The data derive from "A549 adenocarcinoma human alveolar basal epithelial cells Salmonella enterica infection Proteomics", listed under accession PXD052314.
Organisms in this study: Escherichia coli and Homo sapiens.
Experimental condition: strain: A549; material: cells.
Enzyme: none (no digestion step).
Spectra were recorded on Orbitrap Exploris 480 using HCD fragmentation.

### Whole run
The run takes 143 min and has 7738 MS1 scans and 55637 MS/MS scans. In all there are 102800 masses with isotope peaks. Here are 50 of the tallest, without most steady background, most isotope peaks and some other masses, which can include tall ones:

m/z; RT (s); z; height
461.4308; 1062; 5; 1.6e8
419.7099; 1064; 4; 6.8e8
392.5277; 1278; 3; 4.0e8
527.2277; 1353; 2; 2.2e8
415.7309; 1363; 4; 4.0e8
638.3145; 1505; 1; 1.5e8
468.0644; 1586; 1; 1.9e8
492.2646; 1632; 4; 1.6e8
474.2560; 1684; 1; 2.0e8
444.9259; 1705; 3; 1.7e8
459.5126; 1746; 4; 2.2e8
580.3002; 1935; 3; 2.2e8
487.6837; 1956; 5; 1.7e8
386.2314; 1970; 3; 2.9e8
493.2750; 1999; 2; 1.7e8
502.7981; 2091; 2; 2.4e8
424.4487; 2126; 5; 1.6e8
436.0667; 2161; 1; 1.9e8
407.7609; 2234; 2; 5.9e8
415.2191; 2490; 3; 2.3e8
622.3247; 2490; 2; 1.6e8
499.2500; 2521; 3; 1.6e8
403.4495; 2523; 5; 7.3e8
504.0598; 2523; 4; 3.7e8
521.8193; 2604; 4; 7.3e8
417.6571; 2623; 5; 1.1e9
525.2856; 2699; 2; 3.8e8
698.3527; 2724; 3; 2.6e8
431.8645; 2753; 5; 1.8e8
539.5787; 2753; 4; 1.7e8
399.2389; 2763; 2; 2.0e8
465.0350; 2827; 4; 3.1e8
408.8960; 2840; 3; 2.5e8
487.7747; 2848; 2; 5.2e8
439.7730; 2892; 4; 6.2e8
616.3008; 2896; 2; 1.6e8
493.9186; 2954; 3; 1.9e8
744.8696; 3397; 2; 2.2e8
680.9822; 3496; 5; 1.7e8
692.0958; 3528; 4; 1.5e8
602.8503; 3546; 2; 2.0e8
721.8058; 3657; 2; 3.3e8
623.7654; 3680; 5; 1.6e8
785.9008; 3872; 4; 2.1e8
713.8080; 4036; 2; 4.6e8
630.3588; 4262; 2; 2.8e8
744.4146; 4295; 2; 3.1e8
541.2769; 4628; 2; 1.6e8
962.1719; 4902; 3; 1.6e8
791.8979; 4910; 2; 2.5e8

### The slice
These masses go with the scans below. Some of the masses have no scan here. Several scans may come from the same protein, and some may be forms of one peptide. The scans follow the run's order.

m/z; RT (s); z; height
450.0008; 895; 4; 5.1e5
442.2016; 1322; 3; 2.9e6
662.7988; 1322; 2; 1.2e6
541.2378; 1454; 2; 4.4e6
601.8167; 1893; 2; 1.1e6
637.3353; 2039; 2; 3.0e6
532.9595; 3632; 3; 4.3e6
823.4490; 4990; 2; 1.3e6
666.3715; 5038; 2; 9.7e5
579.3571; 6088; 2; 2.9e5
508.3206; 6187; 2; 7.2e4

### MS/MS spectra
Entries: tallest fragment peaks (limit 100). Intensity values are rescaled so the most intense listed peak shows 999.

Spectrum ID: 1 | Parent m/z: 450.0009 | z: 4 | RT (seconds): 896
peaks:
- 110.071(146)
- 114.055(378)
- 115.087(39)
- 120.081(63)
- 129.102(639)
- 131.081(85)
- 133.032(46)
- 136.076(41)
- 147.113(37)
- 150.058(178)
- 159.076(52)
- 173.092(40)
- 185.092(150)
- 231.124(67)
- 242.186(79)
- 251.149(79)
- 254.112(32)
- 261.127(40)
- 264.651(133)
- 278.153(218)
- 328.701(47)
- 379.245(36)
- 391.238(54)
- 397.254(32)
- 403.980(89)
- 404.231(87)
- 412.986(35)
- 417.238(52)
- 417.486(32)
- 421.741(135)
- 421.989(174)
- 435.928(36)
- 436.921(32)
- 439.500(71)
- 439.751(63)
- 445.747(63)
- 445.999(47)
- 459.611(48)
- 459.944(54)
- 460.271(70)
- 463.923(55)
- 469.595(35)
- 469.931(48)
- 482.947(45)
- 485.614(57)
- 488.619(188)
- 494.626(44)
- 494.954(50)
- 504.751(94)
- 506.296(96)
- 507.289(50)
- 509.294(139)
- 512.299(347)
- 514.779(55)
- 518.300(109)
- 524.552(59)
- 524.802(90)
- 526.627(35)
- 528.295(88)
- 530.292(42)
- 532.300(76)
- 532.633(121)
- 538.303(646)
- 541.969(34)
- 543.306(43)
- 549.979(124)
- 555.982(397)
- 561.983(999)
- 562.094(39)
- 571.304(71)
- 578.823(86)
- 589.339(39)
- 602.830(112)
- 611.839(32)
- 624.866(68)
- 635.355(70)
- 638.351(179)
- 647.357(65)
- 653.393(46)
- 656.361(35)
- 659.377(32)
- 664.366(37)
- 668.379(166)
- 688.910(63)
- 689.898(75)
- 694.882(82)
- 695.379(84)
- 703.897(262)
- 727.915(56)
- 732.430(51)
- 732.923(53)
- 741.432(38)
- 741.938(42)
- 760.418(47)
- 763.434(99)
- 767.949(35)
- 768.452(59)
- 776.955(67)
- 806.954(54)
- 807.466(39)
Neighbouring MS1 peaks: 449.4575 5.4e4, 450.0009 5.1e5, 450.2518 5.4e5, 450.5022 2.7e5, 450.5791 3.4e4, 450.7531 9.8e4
Peak assignments:
110.071 imm. H
114.055 b1
150.058 y1
185.092 b2
254.112 b3-H2O
261.127 y2-NH3
264.651 y4 2+
278.153 y2
328.701 y5 2+
379.245 internal-KHL
391.238 y3
403.980 y13 4+
404.231 y13 4+ iso1
421.741 y14 4+
421.989 y14 4+ iso1
445.747 precursor-NH3 4+
445.999 precursor-NH3 4+ iso1
469.595 b12 3+
469.931 b12 3+ iso1
485.614 y11 3+
507.289 b13 3+
509.294 y12 3+
528.295 y4
538.303 y13 3+
549.979 b14 3+
561.983 y14 3+
571.304 b10 2+
635.355 b11 2+
694.882 b12-H2O 2+
695.379 b12-H2O 2+ iso1
727.915 y11 2+
760.418 b13 2+
763.434 y12 2+
806.954 y13 2+
Proposed sequence: [Acetyl]-AASAKRKQEEKHLKM
Reliability: firm, 99%
Could also be: n/a

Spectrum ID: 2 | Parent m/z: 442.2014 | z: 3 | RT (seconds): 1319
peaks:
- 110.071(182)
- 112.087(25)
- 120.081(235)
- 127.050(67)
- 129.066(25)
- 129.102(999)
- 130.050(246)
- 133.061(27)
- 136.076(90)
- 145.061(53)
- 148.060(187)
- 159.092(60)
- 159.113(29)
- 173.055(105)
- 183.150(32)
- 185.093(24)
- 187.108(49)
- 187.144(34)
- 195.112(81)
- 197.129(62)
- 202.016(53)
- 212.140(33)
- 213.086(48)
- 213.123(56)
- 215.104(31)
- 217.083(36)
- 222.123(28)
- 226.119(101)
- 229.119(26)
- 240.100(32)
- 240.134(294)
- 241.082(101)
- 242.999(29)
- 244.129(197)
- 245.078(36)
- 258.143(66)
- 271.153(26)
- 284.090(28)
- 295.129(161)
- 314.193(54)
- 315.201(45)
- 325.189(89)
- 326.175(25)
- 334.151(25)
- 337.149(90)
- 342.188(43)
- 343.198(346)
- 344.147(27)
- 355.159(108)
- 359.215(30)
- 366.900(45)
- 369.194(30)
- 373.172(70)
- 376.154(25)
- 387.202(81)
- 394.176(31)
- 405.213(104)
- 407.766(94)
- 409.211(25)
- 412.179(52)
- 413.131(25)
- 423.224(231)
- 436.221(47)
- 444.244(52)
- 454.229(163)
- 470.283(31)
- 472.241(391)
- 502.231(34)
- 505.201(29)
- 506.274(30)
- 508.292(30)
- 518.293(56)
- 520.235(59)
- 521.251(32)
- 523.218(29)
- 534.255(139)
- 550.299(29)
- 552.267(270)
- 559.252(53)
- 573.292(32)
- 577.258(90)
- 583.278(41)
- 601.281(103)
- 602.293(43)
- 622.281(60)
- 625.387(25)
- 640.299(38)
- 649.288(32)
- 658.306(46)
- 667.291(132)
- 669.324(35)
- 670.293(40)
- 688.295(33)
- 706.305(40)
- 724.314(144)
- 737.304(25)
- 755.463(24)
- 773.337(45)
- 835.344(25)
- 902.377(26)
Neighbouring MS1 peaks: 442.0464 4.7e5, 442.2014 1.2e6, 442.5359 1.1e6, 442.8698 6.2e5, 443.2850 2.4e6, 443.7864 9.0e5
Peak assignments:
120.081 imm. F
130.050 y1-H2O
145.061 internal-GD-CO
148.060 y1
173.055 internal-GD
187.108 internal-DV-CO
215.104 internal-DV
217.083 internal-DE-CO
226.119 b2-H2O
229.119 internal-VE
240.134 internal-EK-H2O
244.129 b2
245.078 internal-DE
258.143 internal-EK
295.129 y2
315.201 a3
325.189 b3-H2O
326.175 b3-NH3
334.151 y5 2+
343.198 b3
344.147 internal-DVE
355.159 internal-DEK-H2O
373.172 internal-DEK
405.213 y3-H2O
423.224 y3
444.244 a4
454.229 b4-H2O
472.241 b4
534.255 y4-H2O
552.267 y4
573.292 a5
583.278 b5-H2O
601.281 b5
640.299 b6-H2O
649.288 y5-H2O
658.306 b6
667.291 y5
706.305 y6-H2O
724.314 y6
773.337 b7
835.344 y7-H2O
902.377 b8
Proposed sequence: KDVEEGDEKFE
Reliability: firm, 99%
Could also be: n/a

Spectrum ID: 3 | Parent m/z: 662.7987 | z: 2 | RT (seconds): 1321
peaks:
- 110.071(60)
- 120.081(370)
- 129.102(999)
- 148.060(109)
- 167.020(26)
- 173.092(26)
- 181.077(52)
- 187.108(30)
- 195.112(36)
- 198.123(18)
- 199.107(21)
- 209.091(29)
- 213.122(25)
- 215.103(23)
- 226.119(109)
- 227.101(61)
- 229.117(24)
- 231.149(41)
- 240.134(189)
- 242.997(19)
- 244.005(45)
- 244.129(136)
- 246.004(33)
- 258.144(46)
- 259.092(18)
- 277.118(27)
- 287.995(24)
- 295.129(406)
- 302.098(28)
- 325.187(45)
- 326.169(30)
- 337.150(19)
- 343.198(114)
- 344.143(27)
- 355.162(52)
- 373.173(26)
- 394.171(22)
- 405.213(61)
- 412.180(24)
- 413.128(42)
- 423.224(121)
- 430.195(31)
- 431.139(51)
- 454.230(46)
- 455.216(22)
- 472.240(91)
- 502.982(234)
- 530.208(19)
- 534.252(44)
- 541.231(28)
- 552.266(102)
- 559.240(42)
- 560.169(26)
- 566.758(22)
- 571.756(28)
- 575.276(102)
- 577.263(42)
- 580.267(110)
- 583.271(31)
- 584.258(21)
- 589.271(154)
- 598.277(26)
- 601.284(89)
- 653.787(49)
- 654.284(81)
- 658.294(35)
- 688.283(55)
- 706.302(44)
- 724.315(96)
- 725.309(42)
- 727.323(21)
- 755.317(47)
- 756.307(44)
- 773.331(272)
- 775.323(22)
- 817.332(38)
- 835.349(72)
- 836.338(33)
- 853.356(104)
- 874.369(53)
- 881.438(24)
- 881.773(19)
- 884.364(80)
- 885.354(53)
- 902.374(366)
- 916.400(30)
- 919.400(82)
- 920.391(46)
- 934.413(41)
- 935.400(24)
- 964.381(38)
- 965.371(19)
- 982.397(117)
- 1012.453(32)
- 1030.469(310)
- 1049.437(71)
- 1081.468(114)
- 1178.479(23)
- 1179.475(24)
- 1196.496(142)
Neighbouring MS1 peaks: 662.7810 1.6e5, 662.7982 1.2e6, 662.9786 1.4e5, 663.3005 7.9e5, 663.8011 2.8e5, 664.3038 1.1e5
Same neutral mass as scan 2, in a different charge state and at about the same time. The peaks in common include that scan's b5, b7, b8, y1, y2, y3, y4 and y6.
Peak assignments:
120.081 imm. F
148.060 y1
187.108 internal-DV-CO
215.103 internal-DV
226.119 b2-H2O
227.101 b2-NH3
229.117 internal-VE
240.134 internal-EK-H2O
244.129 b2
258.144 internal-EK
259.092 internal-EE
277.118 y2-H2O
295.129 y2
302.098 internal-EGD
325.187 b3-H2O
326.169 b3-NH3
343.198 b3
344.143 internal-DVE
355.162 internal-DEK-H2O
373.173 internal-DEK
405.213 y3-H2O
423.224 y3
430.195 internal-GDEK
431.139 internal-EEGD
454.230 b4-H2O
455.216 b4-NH3
472.240 b4
534.252 y4-H2O
552.266 y4
580.267 b10-H2O 2+
583.271 b5-H2O
584.258 b5-NH3
589.271 b10 2+
601.284 b5
653.787 precursor-H2O 2+
654.284 precursor-NH3 2+
706.302 y6-H2O
724.315 y6
755.317 b7-H2O
756.307 b7-NH3
773.331 b7
835.349 y7-H2O
836.338 y7-NH3
853.356 y7
884.364 b8-H2O
885.354 b8-NH3
902.374 b8
964.381 y8-H2O
965.371 y8-NH3
982.397 y8
1012.453 b9-H2O
1030.469 b9
1081.468 y9
1178.479 y10-H2O
1179.475 y10-NH3
1196.496 y10
Proposed sequence: KDVEEGDEKFE
Reliability: firm, 99%
Could also be: n/a

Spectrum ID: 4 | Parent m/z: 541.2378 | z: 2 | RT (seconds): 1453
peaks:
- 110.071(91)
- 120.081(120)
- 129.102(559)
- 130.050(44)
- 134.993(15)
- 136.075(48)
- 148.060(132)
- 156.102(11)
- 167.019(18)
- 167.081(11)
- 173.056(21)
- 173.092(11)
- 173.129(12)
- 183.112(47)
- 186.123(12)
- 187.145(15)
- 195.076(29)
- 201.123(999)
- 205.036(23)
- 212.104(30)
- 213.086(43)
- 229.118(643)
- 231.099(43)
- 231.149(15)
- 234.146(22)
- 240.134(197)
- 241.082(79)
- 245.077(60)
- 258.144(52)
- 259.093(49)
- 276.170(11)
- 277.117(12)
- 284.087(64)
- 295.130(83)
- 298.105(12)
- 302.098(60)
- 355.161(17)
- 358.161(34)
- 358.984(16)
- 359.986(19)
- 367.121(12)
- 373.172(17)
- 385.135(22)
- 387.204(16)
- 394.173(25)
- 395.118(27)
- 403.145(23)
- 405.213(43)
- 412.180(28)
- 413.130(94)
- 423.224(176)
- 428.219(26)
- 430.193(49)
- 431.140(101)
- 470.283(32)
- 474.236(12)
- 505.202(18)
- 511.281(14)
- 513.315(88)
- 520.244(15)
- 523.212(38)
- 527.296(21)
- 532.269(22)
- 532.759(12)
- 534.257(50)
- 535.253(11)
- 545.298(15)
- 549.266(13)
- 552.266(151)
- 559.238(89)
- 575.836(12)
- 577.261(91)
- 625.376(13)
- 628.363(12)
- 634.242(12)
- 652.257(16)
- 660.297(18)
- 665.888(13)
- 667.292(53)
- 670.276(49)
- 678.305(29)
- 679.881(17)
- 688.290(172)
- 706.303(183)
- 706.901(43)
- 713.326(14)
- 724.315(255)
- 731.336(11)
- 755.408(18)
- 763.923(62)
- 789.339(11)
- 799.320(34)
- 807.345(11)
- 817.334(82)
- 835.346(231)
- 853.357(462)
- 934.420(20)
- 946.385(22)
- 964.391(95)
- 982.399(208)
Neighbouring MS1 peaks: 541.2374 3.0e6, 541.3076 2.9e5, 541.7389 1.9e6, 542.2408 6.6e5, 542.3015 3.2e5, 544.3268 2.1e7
Relative to scan 2, this peptide measures about 243.12 Da lighter. Recurring here: that scan's y1, y2, y3, y4, y5 and y6. Moved by the same mass: that scan's b4 to 229.118 (b2 here), b5 to 358.161 (b3 here).
Peak assignments:
120.081 imm. F
130.050 y1-H2O
148.060 y1
173.056 internal-GD
201.123 a2
229.118 b2
231.099 internal-EE-CO
240.134 internal-EK-H2O
241.082 internal-EE-H2O
245.077 internal-DE
258.144 internal-EK
259.093 internal-EE
276.170 internal-KF
277.117 y2-H2O
284.087 internal-EGD-H2O
295.130 y2
302.098 internal-EGD
355.161 internal-DEK-H2O
358.161 b3
373.172 internal-DEK
394.173 b7 2+
405.213 y3-H2O
423.224 y3
430.193 internal-GDEK
431.140 internal-EEGD
520.244 internal-DEKF
534.257 y4-H2O
552.266 y4
667.292 y5
706.303 y6-H2O
724.315 y6
835.346 y7-H2O
853.357 y7
934.420 b8
964.391 y8-H2O
982.399 y8
Proposed sequence: VEEGDEKFE
Reliability: firm, 99%
Could also be: n/a

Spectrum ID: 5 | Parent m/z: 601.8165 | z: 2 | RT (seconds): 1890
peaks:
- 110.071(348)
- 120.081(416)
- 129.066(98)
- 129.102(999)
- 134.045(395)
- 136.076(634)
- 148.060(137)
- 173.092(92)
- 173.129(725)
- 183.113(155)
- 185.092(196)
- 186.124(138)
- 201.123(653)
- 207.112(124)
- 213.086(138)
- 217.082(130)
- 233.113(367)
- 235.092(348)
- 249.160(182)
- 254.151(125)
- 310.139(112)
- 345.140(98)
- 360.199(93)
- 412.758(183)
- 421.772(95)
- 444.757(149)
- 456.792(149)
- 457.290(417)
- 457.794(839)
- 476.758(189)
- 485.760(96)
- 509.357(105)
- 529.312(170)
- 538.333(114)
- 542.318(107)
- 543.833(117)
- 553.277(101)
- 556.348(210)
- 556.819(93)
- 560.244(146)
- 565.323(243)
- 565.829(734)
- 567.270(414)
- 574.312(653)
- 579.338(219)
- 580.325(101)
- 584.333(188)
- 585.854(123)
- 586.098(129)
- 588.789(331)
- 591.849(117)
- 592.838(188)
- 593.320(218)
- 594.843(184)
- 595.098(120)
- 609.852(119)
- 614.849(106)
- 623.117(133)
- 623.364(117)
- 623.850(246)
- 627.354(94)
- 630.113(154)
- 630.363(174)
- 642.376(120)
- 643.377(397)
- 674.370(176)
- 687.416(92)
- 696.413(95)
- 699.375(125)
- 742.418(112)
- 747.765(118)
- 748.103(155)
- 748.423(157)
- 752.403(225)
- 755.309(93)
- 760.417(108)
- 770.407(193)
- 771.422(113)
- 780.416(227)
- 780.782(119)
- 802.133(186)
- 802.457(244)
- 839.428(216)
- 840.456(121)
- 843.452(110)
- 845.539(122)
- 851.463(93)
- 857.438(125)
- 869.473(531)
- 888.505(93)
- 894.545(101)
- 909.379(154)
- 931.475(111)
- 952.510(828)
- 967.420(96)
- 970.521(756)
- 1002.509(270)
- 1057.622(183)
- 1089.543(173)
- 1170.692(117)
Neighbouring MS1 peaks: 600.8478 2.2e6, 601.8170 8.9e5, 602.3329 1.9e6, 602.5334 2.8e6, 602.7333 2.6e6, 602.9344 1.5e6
Peak assignments:
134.045 y1
173.129 a2
183.113 b2-H2O
201.123 b2
233.113 y2
254.151 b3-H2O
476.758 b10-H2O 2+
485.760 b10 2+
538.333 b6-H2O
556.348 b6
643.377 b7
851.463 b9-H2O
869.473 b9
931.475 y9
952.510 b10-H2O
970.521 b10
1002.509 y10
1089.543 y11
Proposed sequence: LSAGKVSPETVD
Reliability: firm, 99%
Could also be: n/a

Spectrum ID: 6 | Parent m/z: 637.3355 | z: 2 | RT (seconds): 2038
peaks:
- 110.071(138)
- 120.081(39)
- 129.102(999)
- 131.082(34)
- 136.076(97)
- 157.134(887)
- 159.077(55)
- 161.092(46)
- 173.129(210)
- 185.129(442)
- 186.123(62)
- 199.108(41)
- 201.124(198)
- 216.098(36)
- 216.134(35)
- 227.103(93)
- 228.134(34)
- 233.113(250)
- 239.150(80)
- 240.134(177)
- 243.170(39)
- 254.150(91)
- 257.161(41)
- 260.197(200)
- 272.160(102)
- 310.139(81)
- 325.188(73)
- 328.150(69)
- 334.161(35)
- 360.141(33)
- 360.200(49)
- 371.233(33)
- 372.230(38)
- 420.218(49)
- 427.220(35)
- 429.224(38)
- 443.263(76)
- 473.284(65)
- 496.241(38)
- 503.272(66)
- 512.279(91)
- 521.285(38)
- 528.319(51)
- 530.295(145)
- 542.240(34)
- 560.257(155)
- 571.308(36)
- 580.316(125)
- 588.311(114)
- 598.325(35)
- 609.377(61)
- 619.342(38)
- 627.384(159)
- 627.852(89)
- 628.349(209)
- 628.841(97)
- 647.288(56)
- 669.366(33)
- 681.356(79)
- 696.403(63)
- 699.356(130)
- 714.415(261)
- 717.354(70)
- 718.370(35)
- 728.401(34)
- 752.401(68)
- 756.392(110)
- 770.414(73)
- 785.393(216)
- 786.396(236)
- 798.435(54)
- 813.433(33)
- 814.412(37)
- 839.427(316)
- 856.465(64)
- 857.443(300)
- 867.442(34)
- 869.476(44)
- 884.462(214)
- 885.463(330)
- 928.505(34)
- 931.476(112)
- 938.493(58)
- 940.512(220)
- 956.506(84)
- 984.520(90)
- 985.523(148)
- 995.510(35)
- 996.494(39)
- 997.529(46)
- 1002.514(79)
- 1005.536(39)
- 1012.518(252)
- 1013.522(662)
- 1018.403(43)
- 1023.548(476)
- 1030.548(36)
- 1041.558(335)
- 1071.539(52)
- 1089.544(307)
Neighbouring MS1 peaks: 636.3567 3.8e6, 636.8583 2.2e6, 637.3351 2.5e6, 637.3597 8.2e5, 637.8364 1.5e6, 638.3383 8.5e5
Against scan 5, this peptide measures about 71.04 Da heavier. The peaks in common include that scan's y2, y9, y10 and y11. Moved by the same mass: that scan's b2 to 272.160 (b3 here), b6 to 627.384 (b7 here), b7 to 714.415 (b8 here), b9 to 940.512 (b10 here), b10 to 1041.558 (b11 here).
Peak assignments:
157.134 a2
185.129 b2
216.098 internal-SAG
233.113 y2
254.150 b3-H2O
257.161 internal-AGK
272.160 b3
310.139 internal-PET-H2O
325.188 b4-H2O
328.150 internal-PET
334.161 y3
427.220 internal-PETV
512.279 b11-H2O 2+
521.285 b11 2+
528.319 b6
560.257 y5
609.377 b7-H2O
627.384 b7
647.288 y6
696.403 b8-H2O
714.415 b8
931.476 y9
940.512 b10
1002.514 y10
1023.548 b11-H2O
1041.558 b11
1071.539 y11-H2O
1089.544 y11
Proposed sequence: ALSAGKVSPETVD
Reliability: firm, 99%
Could also be: n/a

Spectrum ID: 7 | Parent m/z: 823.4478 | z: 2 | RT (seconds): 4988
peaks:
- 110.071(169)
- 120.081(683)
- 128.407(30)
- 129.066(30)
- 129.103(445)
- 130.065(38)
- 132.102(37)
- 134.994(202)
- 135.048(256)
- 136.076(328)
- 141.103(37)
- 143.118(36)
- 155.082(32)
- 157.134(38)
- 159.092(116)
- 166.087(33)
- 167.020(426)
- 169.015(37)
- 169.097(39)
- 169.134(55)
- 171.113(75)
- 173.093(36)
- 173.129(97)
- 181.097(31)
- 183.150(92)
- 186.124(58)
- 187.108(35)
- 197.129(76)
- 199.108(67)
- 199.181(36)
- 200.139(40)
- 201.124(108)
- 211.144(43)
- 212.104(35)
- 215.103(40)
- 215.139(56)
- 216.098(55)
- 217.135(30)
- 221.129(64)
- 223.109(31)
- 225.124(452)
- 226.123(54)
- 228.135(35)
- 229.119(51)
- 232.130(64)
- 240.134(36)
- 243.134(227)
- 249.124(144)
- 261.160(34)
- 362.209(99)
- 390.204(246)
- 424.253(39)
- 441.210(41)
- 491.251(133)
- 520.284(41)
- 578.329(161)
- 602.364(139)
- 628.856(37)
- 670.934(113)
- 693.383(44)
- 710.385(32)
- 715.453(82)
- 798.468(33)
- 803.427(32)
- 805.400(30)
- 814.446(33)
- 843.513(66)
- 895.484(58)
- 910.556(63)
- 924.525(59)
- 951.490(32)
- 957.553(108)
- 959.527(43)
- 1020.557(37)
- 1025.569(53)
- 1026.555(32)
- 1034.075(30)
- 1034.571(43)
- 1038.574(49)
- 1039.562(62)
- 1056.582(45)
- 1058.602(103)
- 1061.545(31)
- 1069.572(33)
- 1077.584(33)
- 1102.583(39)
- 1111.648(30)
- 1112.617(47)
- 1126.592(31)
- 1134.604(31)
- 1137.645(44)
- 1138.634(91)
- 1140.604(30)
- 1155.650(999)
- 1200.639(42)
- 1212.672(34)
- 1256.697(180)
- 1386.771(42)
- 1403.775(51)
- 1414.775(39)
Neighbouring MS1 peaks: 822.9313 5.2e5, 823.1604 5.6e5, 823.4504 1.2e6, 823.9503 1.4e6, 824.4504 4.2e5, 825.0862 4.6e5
Peak assignments:
120.081 imm. F
171.113 internal-TP-CO
181.097 internal-TP-H2O
199.108 internal-TP
215.103 y2-NH3
215.139 a2
216.098 internal-TN
221.129 internal-FT-CO
225.124 b2-H2O
232.130 y2
243.134 b2
249.124 internal-FT
261.160 internal-IF
362.209 a3
390.204 b3
441.210 internal-PTNQ
491.251 b4
578.329 y10 2+
602.364 y5
628.856 y11 2+
693.383 y12-H2O 2+
715.453 y6
814.446 precursor-H2O 2+
843.513 y7
957.553 y8
1058.602 y9
1137.645 y10-H2O
1138.634 y10-NH3
1155.650 y10
1200.639 b10
1256.697 y11
1386.771 a12
1403.775 y12
1414.775 b12
Proposed sequence: [Acetyl]-SIFTPTNQIRLTNV
Reliability: firm, 99%
Could also be: n/a

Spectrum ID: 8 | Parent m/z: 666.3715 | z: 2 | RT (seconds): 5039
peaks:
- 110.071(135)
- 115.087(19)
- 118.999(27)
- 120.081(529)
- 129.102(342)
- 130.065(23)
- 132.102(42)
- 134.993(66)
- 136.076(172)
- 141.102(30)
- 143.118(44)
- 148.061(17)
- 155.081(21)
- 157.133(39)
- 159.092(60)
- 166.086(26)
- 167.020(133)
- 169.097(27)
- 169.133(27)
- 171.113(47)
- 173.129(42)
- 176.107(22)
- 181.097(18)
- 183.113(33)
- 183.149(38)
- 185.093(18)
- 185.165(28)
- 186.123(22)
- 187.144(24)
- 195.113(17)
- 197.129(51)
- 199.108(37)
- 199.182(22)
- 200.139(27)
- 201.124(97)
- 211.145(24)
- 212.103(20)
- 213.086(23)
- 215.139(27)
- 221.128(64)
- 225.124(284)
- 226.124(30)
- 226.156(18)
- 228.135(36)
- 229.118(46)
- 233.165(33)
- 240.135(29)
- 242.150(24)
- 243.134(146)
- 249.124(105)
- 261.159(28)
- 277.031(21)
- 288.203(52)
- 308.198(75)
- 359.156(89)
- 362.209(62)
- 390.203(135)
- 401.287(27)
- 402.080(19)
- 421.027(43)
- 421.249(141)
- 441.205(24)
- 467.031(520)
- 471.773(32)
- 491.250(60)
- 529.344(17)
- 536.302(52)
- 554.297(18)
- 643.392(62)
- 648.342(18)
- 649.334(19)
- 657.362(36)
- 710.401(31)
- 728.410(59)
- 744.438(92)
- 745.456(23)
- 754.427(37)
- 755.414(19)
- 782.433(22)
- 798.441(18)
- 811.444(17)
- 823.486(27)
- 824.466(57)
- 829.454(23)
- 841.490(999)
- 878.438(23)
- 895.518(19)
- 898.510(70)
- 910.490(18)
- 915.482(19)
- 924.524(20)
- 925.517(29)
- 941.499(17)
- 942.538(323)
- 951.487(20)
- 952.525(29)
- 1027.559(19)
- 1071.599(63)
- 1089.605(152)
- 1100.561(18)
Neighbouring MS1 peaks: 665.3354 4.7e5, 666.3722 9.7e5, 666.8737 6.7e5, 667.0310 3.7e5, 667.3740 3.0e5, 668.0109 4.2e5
Relative to scan 7, the neutral mass is about 314.15 Da lighter. Shared peaks include that scan's b2, b3 and b4. Shifted by that mass, divided by the ion's charge: that scan's y5 to 288.203 (y2 here), y8 to 643.392 (y5 here), y9 to 744.438 (y6 here), y10 to 841.490 (y7 here), y10 2+ to 421.249 (y7 2+ here).
Peak assignments:
120.081 imm. F
132.102 y1
171.113 internal-TP-CO
181.097 internal-TP-H2O
199.108 internal-TP
215.139 a2
221.128 internal-FT-CO
225.124 b2-H2O
233.165 internal-IF-CO
242.150 internal-QI
243.134 b2
249.124 internal-FT
261.159 internal-IF
288.203 y2
362.209 a3
390.203 b3
401.287 y3
421.249 y7 2+
471.773 y8 2+
491.250 b4
529.344 y4
536.302 y9-H2O 2+
554.297 internal-PTNQI
643.392 y5
657.362 precursor-H2O 2+
744.438 y6
823.486 y7-H2O
824.466 y7-NH3
841.490 y7
924.524 y8-H2O
925.517 y8-NH3
942.538 y8
1071.599 y9-H2O
1089.605 y9
Proposed sequence: [Acetyl]-SIFTPTNQIRL
Reliability: firm, 99%
Could also be: n/a

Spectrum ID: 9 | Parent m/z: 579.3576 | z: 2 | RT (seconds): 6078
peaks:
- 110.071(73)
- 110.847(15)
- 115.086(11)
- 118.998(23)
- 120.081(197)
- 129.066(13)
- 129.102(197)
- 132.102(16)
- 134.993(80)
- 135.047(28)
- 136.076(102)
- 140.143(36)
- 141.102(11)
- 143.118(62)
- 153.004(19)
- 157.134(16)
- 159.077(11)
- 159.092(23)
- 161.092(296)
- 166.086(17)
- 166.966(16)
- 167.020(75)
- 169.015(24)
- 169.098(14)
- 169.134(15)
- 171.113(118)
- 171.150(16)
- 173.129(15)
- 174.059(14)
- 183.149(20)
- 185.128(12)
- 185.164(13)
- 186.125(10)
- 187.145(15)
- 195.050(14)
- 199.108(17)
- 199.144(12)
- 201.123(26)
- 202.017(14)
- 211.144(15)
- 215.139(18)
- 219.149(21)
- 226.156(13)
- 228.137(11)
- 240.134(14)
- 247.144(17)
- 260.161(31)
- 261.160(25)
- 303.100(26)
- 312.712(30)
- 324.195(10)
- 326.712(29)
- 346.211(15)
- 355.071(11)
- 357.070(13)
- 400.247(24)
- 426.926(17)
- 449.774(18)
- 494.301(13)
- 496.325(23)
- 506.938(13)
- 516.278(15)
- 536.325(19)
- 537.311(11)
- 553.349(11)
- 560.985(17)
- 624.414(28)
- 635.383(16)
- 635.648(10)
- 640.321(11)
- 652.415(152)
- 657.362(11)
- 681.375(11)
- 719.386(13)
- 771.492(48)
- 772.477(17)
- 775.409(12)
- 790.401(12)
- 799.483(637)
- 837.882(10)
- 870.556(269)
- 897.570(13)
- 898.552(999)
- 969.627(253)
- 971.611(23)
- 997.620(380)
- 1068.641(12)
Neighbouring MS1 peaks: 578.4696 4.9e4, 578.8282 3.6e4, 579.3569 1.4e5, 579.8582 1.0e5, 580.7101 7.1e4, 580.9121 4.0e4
Peak assignments:
120.081 imm. F
143.118 internal-VA-CO
161.092 y2
171.113 internal-VA
199.144 a2
219.149 internal-VF-CO
247.144 internal-VF
260.161 y3
326.712 b6 2+
346.211 internal-VFV
400.247 b7 2+
496.325 b4
536.325 b5-NH3
553.349 b5
635.383 b6-NH3
652.415 b6
771.492 a7
799.483 b7
870.556 a8
898.552 b8
969.627 a9
997.620 b9
Proposed sequence: [Acetyl]-ALLRGVFVVAA
Reliability: good, 95%
Could also be: n/a

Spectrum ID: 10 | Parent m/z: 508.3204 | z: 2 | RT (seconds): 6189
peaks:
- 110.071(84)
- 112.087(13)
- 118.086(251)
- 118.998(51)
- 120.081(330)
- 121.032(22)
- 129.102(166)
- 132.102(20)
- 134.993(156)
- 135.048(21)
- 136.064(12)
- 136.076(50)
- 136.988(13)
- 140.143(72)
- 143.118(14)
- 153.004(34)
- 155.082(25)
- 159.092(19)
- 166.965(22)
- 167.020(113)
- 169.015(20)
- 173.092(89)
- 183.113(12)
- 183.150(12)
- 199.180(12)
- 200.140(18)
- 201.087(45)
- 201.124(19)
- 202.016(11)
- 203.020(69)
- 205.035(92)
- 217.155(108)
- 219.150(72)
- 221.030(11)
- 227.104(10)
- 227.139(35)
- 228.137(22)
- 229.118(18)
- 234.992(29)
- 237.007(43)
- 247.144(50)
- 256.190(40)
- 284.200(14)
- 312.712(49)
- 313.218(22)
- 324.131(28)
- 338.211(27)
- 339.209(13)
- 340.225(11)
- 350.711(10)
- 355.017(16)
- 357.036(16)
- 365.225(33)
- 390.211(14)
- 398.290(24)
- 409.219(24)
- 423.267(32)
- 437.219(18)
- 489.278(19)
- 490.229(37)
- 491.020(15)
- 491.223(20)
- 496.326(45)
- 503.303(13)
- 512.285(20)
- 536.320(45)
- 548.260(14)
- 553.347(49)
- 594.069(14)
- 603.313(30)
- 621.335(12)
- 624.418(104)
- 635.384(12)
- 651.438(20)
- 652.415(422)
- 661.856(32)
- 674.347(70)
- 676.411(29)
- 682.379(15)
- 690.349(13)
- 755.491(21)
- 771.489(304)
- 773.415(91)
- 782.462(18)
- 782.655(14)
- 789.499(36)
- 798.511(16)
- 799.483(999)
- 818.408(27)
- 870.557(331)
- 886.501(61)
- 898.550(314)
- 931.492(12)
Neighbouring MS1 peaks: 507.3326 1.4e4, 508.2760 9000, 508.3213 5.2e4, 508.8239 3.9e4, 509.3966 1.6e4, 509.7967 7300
Against scan 9, the neutral mass is about 142.07 Da lighter. Shared peaks include scan 9's b4, b5, b6, b7 and b8. Moved by the same mass: scan 9's y3 to 118.086 (y1 here).
Peak assignments:
112.087 imm. R-NH3
118.086 y1
120.081 imm. F
217.155 y2
219.150 internal-VF-CO
227.139 b2
247.144 internal-VF
340.225 b3
496.326 b4
536.320 b5-NH3
553.347 b5
624.418 a6
635.384 b6-NH3
652.415 b6
676.411 y6
771.489 a7
782.462 b7-NH3
789.499 y7
799.483 b7
870.557 a8
898.550 b8
Proposed sequence: [Acetyl]-ALLRGVFVV
Reliability: firm, 99%
Could also be: n/a

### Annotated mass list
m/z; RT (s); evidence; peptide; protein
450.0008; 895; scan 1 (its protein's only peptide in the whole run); [Acetyl]-AASAKRKQEEKHLKM; AGFG1 (rests on one peptide)
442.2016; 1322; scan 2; KDVEEGDEKFE; SBDS
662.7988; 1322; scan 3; KDVEEGDEKFE; SBDS
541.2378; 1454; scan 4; VEEGDEKFE; SBDS
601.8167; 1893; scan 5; LSAGKVSPETVD; ACAA2
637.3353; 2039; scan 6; ALSAGKVSPETVD; ACAA2
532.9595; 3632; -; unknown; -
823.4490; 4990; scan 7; [Acetyl]-SIFTPTNQIRLTNV; SBDS
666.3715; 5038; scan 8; [Acetyl]-SIFTPTNQIRL; SBDS
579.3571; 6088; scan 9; [Acetyl]-ALLRGVFVVAA; ACAA2
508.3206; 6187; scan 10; [Acetyl]-ALLRGVFVV; ACAA2

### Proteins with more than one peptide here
- Scans 2, 3, 4, 7 and 8: 4 peptides of Ribosome maturation protein SBDS (SBDS, Q9Y3A5). These scans cover residues 2-15 and 240-250 of its 250 residues.
- Scans 5, 6, 9 and 10: 4 peptides of 3-ketoacyl-CoA thiolase, mitochondrial (ACAA2, P42765). These scans cover residues 2-12 and 40-52 of its 397 residues.